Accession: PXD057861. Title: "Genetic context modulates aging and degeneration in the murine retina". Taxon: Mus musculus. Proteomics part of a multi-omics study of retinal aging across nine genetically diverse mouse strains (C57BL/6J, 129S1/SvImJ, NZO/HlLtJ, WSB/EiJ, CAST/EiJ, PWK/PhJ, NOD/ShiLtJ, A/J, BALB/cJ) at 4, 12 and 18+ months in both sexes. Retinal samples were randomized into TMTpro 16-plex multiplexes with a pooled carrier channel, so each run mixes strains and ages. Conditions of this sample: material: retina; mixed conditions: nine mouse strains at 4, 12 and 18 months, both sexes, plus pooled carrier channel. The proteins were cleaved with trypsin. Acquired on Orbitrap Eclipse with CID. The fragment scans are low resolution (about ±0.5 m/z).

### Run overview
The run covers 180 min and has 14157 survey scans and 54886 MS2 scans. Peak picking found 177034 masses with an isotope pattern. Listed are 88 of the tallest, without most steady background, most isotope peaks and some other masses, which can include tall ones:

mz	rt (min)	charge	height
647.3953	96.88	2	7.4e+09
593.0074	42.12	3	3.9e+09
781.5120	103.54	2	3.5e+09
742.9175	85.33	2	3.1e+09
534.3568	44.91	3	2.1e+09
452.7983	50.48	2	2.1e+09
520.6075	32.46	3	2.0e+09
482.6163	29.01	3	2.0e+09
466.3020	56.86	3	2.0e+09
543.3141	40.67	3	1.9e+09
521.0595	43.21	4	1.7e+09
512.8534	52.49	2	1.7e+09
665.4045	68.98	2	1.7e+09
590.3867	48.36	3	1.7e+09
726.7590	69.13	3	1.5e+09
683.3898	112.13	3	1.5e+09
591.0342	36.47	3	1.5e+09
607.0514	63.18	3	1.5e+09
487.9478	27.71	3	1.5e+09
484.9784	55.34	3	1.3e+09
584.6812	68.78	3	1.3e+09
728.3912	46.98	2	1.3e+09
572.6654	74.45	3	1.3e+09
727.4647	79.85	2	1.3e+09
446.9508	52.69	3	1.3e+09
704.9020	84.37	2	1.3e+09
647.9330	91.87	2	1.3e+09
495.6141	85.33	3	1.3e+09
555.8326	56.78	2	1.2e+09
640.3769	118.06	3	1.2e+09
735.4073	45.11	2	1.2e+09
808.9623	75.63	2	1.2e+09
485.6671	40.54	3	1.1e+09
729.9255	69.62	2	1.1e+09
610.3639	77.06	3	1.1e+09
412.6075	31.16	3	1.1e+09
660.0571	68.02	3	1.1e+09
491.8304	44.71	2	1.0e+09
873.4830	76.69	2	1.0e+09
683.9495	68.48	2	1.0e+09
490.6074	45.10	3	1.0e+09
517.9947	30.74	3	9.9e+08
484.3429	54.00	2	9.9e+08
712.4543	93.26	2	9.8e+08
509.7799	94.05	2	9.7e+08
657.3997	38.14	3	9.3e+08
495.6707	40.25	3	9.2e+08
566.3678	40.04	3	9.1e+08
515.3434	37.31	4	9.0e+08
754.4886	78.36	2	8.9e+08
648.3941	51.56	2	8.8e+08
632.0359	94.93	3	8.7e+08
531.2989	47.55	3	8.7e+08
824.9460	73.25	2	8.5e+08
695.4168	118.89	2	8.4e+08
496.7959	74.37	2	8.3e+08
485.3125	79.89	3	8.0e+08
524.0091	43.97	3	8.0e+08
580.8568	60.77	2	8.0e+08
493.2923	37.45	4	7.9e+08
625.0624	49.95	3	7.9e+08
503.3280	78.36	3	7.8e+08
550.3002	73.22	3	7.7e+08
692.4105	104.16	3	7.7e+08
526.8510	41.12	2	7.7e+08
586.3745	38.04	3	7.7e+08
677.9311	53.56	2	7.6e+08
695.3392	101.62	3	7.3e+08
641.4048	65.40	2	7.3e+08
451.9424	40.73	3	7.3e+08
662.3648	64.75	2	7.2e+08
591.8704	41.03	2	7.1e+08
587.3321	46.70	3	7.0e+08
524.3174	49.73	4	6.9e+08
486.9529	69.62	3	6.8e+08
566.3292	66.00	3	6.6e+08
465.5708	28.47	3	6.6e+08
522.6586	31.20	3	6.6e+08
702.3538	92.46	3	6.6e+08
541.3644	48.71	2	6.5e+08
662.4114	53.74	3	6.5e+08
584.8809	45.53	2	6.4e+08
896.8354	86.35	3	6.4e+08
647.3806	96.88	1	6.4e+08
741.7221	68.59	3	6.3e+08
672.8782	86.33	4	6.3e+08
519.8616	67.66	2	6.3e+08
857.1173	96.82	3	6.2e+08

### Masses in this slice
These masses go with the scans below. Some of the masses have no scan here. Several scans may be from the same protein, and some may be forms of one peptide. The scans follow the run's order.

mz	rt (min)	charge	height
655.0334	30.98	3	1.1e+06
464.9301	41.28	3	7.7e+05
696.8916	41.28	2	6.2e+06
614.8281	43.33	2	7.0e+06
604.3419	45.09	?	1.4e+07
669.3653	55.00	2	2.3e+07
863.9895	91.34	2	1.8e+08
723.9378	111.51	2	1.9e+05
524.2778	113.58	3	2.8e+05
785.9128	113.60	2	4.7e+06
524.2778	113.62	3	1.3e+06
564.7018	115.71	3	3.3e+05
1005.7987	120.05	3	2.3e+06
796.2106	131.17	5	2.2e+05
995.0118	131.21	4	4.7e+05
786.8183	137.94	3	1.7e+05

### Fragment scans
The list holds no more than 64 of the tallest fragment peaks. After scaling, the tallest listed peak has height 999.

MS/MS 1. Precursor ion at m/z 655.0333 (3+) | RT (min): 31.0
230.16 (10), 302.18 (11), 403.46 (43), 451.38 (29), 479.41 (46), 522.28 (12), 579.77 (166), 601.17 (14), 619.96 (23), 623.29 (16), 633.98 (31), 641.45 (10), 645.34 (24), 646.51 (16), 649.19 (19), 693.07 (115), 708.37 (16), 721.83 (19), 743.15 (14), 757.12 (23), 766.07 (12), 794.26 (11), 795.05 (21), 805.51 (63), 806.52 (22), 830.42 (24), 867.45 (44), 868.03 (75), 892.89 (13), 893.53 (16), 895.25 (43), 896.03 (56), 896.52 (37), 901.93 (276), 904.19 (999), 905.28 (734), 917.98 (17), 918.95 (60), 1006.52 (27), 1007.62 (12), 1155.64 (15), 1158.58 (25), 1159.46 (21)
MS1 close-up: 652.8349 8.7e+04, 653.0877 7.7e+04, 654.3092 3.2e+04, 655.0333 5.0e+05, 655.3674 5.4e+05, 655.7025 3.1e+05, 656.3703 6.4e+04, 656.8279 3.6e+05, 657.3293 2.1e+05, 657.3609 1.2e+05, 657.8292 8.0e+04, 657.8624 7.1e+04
Identified fragments: none
Possible identities: no peptide assigned

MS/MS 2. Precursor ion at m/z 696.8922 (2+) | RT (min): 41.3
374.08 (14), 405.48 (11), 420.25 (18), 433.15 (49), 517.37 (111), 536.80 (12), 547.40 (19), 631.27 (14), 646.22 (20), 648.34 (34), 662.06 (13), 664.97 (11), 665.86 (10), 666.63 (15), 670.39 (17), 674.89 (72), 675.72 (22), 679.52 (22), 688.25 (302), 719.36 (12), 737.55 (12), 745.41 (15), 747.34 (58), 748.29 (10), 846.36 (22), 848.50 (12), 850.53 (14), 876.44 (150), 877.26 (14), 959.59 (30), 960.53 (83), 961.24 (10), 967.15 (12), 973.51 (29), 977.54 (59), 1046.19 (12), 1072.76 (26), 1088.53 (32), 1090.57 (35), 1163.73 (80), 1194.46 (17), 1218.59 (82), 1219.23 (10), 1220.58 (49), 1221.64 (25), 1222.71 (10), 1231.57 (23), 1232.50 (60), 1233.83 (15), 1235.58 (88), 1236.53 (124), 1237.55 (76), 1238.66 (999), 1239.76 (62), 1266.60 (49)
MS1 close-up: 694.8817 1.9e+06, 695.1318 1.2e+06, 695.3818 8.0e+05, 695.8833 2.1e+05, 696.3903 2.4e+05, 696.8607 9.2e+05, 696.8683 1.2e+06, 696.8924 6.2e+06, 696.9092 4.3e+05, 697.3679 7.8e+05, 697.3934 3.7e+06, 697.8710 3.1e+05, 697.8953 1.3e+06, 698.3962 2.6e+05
Identified fragments: y(4) = 517.37, y(5) = 646.22, y(7) = 846.36, y(8) = 960.53, b(1) = 433.15, b(3) = 648.34, b(4) = 747.34, b(5) = 876.44, b(6) = 977.54, b(7) = 1090.57, b(8) = 1218.59, b(6)-H2O = 959.59, precursor-H2O++ = 688.25, b(4) isotope = 748.29, b(5) isotope = 877.26
Possible identities:
#1 [TMTpro]-QNTVETLQR (firm, 99%)
Protein: Spectrin beta chain, non-erythrocytic 1 (Sptbn1, Q62261)

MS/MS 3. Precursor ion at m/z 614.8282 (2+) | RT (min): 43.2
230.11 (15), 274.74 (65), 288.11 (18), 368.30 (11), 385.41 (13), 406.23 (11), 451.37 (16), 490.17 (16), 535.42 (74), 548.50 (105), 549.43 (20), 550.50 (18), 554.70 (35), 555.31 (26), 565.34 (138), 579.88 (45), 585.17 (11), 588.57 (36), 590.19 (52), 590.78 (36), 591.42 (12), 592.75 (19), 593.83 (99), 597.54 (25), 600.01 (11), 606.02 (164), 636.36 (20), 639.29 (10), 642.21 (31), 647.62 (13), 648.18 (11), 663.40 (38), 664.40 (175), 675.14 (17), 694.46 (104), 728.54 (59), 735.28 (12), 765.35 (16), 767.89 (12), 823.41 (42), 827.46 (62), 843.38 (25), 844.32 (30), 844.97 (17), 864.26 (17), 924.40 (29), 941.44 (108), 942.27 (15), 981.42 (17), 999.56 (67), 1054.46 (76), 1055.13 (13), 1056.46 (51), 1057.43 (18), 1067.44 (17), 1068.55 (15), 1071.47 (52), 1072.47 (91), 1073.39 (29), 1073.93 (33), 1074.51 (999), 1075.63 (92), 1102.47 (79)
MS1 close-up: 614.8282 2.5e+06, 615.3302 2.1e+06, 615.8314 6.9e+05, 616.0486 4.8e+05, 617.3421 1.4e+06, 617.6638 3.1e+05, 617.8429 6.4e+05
Identified fragments: y(4) = 565.34, y(5) = 694.46, y(6) = 823.41, b(2) = 535.42, b(3) = 664.40, b(5) = 941.44, b(6) = 1054.46, b(5)-NH3 = 924.40, precursor-H2O++ = 606.02, b(5) isotope = 942.27
Possible identities:
#1 [TMTpro]-TEENYIR (firm, 99%)
Protein: Ninein (Nin, Q61043)

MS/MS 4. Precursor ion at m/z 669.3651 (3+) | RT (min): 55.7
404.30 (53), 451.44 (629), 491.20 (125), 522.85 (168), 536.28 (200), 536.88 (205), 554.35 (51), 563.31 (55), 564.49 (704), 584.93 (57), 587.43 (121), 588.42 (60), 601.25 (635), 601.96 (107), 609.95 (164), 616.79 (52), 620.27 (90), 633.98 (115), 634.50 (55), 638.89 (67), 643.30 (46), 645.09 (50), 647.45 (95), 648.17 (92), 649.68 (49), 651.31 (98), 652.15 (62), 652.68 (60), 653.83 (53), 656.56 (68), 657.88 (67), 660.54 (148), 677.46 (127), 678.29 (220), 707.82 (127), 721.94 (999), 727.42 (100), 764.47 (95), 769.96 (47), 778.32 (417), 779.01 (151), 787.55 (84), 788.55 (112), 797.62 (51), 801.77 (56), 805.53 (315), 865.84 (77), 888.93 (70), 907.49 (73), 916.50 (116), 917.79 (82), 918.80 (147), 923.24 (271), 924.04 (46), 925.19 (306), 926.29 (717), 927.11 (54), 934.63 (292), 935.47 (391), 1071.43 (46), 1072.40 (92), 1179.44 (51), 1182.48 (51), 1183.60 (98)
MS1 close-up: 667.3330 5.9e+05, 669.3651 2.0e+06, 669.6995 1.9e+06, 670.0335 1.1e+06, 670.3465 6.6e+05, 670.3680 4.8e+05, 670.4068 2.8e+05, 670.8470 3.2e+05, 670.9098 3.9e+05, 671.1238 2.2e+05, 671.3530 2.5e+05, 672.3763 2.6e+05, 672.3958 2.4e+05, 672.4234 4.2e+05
Identified fragments: y(1) = 451.44, y(2) = 564.49, y(3) = 677.46, y(4) = 805.53, y(5) = 934.63, b(1) = 404.30, b(3) = 678.29, b(5) = 935.47, b(6) = 1072.40, b(7)++ = 601.25, b(10)++ = 778.32, y(4)-H2O = 787.55, y(4)-NH3 = 788.55, b(7)-H2O = 1183.60, y(6)++ or a(2) = 536.28, y(3)-NH3 or b(3)-H2O = 660.54, y(9)++ or b(9)++ = 721.94
Possible identities:
#1 [TMTpro]-VC[Carbamidomethyl]NPC[Carbamidomethyl]HEQLIK[TMTpro] (firm, 99%)
Protein: Isoform 2 of Protein RUFY3 (Rufy3, Q9D394-2) (or a close relative)

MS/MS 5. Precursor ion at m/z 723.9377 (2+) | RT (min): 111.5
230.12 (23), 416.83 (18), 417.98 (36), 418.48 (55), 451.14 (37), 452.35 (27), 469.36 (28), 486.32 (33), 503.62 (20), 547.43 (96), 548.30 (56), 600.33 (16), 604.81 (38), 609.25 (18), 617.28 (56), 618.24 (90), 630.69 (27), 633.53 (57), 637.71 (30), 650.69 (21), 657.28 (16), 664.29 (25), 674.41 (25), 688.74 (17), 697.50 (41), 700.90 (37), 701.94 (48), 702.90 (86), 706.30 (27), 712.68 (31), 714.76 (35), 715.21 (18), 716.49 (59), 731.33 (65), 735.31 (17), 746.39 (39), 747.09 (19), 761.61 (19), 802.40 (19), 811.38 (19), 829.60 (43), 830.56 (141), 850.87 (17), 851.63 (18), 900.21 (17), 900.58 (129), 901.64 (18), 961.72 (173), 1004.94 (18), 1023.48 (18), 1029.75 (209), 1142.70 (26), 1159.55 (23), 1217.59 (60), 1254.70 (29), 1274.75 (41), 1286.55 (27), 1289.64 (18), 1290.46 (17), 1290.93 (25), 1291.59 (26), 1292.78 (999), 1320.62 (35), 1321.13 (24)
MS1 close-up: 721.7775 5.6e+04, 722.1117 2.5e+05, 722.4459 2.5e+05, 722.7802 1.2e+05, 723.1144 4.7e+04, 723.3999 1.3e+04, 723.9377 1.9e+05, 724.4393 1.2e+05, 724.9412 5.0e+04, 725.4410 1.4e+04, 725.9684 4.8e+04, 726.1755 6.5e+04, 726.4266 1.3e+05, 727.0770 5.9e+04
Identified fragments: y(4) = 486.32, y(5) = 617.28, y(6) = 716.49, y(7) = 829.60, y(8) = 900.58, y(9) = 1029.75, b(1) = 418.48, b(2) = 547.43, b(3) = 618.24, b(4) = 731.33, b(5) = 830.56, b(6) = 961.72, b(8) = 1159.55, y(4)-NH3 = 469.36, b(9)-H2O = 1254.70, y(8) isotope = 901.64
Possible identities:
#1 [TMTpro]-LEALVMPTLR (firm, 99%)
Protein: Serine/threonine-protein phosphatase 2A 65 kDa regulatory subunit A alpha isoform (Ppp2r1a, Q76MZ3) (or a close relative)

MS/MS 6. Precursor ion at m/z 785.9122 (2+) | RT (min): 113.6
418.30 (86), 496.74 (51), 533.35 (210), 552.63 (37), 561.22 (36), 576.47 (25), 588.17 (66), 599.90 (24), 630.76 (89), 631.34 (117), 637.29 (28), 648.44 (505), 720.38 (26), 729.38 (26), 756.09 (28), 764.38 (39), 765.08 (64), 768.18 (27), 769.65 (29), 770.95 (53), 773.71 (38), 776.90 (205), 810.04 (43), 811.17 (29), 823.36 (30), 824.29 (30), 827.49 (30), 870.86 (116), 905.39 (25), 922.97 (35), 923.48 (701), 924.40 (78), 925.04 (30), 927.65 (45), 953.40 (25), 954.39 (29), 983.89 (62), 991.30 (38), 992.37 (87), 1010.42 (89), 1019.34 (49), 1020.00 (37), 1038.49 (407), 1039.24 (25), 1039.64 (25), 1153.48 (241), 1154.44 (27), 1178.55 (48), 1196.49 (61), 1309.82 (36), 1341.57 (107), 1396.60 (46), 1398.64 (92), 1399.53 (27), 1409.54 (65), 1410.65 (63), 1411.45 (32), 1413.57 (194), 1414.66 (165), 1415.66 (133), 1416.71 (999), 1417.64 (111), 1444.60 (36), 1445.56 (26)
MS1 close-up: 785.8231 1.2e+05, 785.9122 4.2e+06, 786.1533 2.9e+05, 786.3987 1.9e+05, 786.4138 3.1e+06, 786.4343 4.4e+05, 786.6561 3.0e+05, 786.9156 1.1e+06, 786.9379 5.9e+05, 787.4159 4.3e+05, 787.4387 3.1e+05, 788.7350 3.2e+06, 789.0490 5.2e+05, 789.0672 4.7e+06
Identified fragments: y(4) = 561.22, y(7) = 923.48, y(8) = 1038.49, y(9) = 1153.48, b(1) = 418.30, b(2) = 533.35, b(6) = 1010.42, b(7) = 1196.49, b(8) = 1309.82, b(9) = 1396.60, b(6)-H2O = 992.37, b(7)-H2O = 1178.55, y(5)-NH3 or b(3)-NH3 = 631.34, y(5) or b(3) = 648.44, precursor-H2O++ = 776.90, y(7) isotope = 924.40, y(9) isotope = 1154.44
Possible identities:
#1 [TMTpro]-LDDFQSWLSR (firm, 99%)
Protein: Spectrin beta chain, non-erythrocytic 1 (Sptbn1, Q62261)

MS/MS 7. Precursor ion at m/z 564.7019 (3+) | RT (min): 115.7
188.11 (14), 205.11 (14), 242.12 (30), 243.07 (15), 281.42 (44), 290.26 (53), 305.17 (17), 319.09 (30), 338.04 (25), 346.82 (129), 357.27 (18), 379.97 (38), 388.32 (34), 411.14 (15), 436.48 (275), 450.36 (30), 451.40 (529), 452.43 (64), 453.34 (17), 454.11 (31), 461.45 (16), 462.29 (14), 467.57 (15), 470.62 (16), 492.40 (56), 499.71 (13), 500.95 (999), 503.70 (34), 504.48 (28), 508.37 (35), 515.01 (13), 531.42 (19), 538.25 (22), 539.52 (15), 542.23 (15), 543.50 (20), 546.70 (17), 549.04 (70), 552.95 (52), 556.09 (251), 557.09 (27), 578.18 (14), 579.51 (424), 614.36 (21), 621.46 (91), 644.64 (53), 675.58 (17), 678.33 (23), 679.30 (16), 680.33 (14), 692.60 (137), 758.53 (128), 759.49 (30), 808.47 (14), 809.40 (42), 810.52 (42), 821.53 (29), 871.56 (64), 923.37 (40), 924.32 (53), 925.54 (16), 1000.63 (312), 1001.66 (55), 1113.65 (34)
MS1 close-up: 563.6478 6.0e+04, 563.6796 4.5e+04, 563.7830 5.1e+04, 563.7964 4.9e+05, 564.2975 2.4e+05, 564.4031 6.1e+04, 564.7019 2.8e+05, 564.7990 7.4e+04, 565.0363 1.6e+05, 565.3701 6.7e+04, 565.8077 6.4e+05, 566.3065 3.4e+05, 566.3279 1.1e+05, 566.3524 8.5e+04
Identified fragments: y(1) = 451.40, y(2) = 579.51, y(2)++ = 290.26, y(3) = 692.60, y(3)++ = 346.82, y(4) = 821.53, b(3) = 644.64, b(4) = 758.53, b(4)++ = 379.97, b(5) = 871.56, b(5)++ = 436.48, b(6) = 1000.63, b(6)++ = 500.95, b(7) = 1113.65, b(8)++ = 621.46, y(1) isotope = 452.43, b(4) isotope = 759.49, b(6) isotope = 1001.66
Possible identities:
#1 [TMTpro]-LLLNLELQK[TMTpro] (firm, 99%)
Protein: a variant or close relative of Spectrin beta chain, non-erythrocytic 1 (Sptbn1, Q62261)

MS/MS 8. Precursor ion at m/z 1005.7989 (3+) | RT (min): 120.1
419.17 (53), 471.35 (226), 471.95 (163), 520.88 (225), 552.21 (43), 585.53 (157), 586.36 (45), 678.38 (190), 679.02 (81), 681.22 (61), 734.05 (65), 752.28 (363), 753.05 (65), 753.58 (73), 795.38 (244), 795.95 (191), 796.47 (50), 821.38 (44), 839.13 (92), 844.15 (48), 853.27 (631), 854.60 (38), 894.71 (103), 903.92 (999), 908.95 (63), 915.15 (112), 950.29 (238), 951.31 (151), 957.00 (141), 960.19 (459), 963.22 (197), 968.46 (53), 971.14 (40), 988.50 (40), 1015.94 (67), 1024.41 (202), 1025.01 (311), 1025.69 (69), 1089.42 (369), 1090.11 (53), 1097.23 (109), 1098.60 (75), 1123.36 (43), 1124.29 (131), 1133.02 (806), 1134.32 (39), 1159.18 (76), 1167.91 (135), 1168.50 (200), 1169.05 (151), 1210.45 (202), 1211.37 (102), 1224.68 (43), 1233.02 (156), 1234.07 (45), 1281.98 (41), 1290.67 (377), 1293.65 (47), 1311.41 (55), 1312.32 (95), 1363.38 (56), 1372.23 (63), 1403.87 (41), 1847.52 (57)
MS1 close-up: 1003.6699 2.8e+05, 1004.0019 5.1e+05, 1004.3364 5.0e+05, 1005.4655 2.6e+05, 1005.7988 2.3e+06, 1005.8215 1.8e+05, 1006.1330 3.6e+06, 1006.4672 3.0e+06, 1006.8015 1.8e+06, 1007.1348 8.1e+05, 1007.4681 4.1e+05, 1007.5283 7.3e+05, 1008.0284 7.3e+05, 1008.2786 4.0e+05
Identified fragments: y(5)++ = 471.35, y(6)++ = 520.88, y(7)++ = 585.53, y(8)++ = 678.38, y(10)++ = 795.38, y(11)++ = 853.27, y(12)++ = 903.92, y(13)++ = 960.19, y(14)++ = 1025.01, y(15)++ = 1089.42, y(16)++ = 1133.02, y(17)++ = 1168.50, y(18)++ = 1233.02, y(22)+++ = 963.22, b(5) = 552.21, b(6) = 681.22, b(7) = 752.28, b(8) = 839.13, b(9) = 968.46, b(10) = 1097.23, b(11) = 1210.45, b(12) = 1311.41, b(17)++ = 988.50, y(3)-NH3 = 753.58, y(11)-H2O++ = 844.15, y(12)-H2O++ = 894.71, y(17)-H2O++ = 1159.18, y(22)-H2O+++ = 957.00, b(4)-H2O = 419.17, b(8)-H2O = 821.38, b(9)-H2O = 950.29, b(12)-H2O = 1293.65, b(16)-H2O++ or y(20)+++ = 915.15, b(9)-H2O isotope = 951.31, b(11) isotope = 1211.37
Possible identities:
#1 [Acetyl]-SGSYDEASEEITDSFWEVGNYK[TMTpro]R (firm, 99%)
Protein: Protein kinase C and casein kinase substrate in neurons protein 1 (Pacsin1, Q61644)

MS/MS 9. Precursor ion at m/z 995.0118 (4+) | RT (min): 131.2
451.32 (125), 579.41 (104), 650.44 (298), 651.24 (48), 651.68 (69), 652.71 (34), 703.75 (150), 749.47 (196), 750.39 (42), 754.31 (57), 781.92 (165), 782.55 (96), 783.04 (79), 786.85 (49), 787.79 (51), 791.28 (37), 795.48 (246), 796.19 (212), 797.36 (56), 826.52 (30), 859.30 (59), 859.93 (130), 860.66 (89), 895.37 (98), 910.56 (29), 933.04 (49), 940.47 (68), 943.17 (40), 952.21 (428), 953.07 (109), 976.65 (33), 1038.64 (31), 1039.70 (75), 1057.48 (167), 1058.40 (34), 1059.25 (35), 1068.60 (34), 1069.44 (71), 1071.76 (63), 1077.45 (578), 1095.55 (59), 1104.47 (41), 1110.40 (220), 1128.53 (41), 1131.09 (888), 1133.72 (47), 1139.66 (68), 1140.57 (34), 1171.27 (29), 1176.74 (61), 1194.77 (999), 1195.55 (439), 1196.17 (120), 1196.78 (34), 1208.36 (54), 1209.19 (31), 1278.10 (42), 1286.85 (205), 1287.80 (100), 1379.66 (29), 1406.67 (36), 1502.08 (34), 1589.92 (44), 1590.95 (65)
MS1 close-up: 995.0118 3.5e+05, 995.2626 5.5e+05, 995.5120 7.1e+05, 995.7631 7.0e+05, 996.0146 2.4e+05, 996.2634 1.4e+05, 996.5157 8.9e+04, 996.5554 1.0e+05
Identified fragments: y(1) = 451.32, y(2) = 579.41, y(3) = 650.44, y(4) = 749.47, y(6) = 976.65, y(10)++ = 703.75, y(12) = 1589.92, y(12)++ = 795.48, y(13)++ = 859.93, y(14)++ = 933.04, y(19)++ = 1208.36, b(10)++ = 781.92, b(12)++ = 895.37, b(13)++ = 952.21, b(15)++ = 1057.48, b(17)++ = 1194.77, b(19)++ = 1286.85, y(4) isotope = 750.39
Possible identities:
#1 [TMTpro]-FILDGWHEMEPENPLFQPSPSMNNLVAQK[TMTpro] (good, 90%)
Protein: Hydroxyacyl-coenzyme A dehydrogenase, mitochondrial (Hadh, Q61425)

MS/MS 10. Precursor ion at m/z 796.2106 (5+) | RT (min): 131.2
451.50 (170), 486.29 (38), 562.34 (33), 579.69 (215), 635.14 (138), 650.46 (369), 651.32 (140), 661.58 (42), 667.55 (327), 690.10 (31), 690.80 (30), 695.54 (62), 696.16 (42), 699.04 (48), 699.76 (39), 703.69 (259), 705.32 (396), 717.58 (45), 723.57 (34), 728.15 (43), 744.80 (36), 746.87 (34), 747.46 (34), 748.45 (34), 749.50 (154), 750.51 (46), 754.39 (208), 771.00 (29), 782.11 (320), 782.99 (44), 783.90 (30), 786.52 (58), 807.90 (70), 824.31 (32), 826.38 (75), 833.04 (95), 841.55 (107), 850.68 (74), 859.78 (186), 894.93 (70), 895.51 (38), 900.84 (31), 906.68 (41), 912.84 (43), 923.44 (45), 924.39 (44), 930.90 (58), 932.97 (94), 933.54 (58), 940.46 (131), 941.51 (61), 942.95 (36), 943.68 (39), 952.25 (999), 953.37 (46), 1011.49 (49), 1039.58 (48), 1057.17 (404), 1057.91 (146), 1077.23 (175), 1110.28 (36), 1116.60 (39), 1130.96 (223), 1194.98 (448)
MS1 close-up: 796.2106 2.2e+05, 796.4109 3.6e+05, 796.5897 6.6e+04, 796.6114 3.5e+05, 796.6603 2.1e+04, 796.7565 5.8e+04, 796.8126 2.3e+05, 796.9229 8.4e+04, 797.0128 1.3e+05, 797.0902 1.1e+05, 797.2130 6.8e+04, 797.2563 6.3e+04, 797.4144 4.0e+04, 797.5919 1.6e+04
The same neutral mass as scan 9, in a different charge state and at about the same time. Recurring here: that scan's b(17)++, y(1), y(2), y(3), y(4), y(10)++, y(13)++ and y(14)++.
Identified fragments: y(1) = 451.50, y(2) = 579.69, y(3) = 650.46, y(4) = 749.50, y(10)++ = 703.69, y(13)++ = 859.78, y(14)++ = 932.97, b(5) = 850.68, b(10)++ = 782.11, b(13)++ = 952.25, b(15)++ = 1057.17, b(16)++ = 1130.96, b(17)++ = 1194.98, y(3) isotope = 651.32, y(4) isotope = 750.51
Possible identities:
#1 [TMTpro]-FILDGWHEMEPENPLFQPSPSMNNLVAQK[TMTpro] (firm, 99%)
Protein: Hydroxyacyl-coenzyme A dehydrogenase, mitochondrial (Hadh, Q61425)

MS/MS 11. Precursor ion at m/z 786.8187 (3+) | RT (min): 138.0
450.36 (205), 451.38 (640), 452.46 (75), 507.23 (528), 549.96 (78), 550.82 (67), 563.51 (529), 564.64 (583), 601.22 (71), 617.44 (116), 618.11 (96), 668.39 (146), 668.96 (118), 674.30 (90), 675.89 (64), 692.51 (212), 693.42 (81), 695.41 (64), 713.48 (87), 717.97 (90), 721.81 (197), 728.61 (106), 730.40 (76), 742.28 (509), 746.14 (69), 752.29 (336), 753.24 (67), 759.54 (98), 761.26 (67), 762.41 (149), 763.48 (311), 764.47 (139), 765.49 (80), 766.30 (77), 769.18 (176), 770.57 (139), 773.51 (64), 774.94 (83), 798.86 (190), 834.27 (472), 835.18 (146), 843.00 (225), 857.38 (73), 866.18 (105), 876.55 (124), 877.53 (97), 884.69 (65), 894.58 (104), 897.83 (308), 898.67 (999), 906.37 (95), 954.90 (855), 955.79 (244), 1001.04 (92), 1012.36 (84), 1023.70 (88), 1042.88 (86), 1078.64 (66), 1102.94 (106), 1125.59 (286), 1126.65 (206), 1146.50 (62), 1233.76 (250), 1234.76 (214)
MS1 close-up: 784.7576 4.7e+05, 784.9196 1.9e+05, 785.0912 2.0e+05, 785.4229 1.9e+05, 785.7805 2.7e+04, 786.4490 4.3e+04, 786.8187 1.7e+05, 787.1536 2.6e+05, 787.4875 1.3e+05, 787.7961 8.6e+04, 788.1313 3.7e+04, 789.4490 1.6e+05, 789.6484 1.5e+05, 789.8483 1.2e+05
Identified fragments: y(1) = 451.38, y(3) = 692.51, y(4) = 763.48, y(5) = 876.55, y(6) = 1023.70, y(8) = 1233.76, y(8)++ = 617.44, y(10)++ = 730.40, b(4) = 762.41, b(5)++ = 450.36, b(6)++ = 507.23, b(7) = 1125.59, b(7)++ = 563.51, b(9)++ = 668.39, b(10)++ = 742.28, b(12)++ = 834.27, b(13)++ = 897.83, b(14)++ = 954.90, y(11)++ or b(11)++ = 798.86, y(1) isotope = 452.46, y(3) isotope = 693.42, y(4) isotope = 764.47, b(7) isotope = 1126.65, y(8) isotope = 1234.76
Possible identities:
#1 [TMTpro]-NTIEHLLPLFLAQLK[TMTpro] (firm, 99%)
Protein: Serine/threonine-protein phosphatase 2A 65 kDa regulatory subunit A alpha isoform (Ppp2r1a, Q76MZ3) (or a close relative)

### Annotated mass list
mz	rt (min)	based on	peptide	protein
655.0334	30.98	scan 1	unknown	-
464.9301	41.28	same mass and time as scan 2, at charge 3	[TMTpro]-QNTVETLQR	Sptbn1
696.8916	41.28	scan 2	[TMTpro]-QNTVETLQR	Sptbn1
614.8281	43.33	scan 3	[TMTpro]-TEENYIR	Nin
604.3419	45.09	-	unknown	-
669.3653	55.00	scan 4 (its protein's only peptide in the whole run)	[TMTpro]-VC[Carbamidomethyl]NPC[Carbamidomethyl]HEQLIK[TMTpro]	Rufy3 (or a close relative) (rests on one peptide)
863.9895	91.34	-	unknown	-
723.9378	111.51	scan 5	[TMTpro]-LEALVMPTLR	Ppp2r1a (or a close relative)
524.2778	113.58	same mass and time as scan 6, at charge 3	[TMTpro]-LDDFQSWLSR	Sptbn1
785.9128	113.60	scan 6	[TMTpro]-LDDFQSWLSR	Sptbn1
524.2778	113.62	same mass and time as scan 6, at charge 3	[TMTpro]-LDDFQSWLSR	Sptbn1
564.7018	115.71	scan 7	[TMTpro]-LLLNLELQK[TMTpro]	a variant or close relative of Sptbn1
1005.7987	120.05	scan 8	[Acetyl]-SGSYDEASEEITDSFWEVGNYK[TMTpro]R	Pacsin1
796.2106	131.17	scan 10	[TMTpro]-FILDGWHEMEPENPLFQPSPSMNNLVAQK[TMTpro]	Hadh
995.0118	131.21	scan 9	[TMTpro]-FILDGWHEMEPENPLFQPSPSMNNLVAQK[TMTpro]	Hadh
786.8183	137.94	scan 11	[TMTpro]-NTIEHLLPLFLAQLK[TMTpro]	Ppp2r1a (or a close relative)

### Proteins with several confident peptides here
- Scans 2, 6 and 7: 3 peptides of Spectrin beta chain, non-erythrocytic 1 (Sptbn1, Q62261) or of its close relatives.
- Scans 5 and 11: 2 peptides of Serine/threonine-protein phosphatase 2A 65 kDa regulatory subunit A alpha isoform (Ppp2r1a, Q76MZ3). These scans cover residues 240-249 and 360-374 of its 589 residues. Each could also come from a close relative.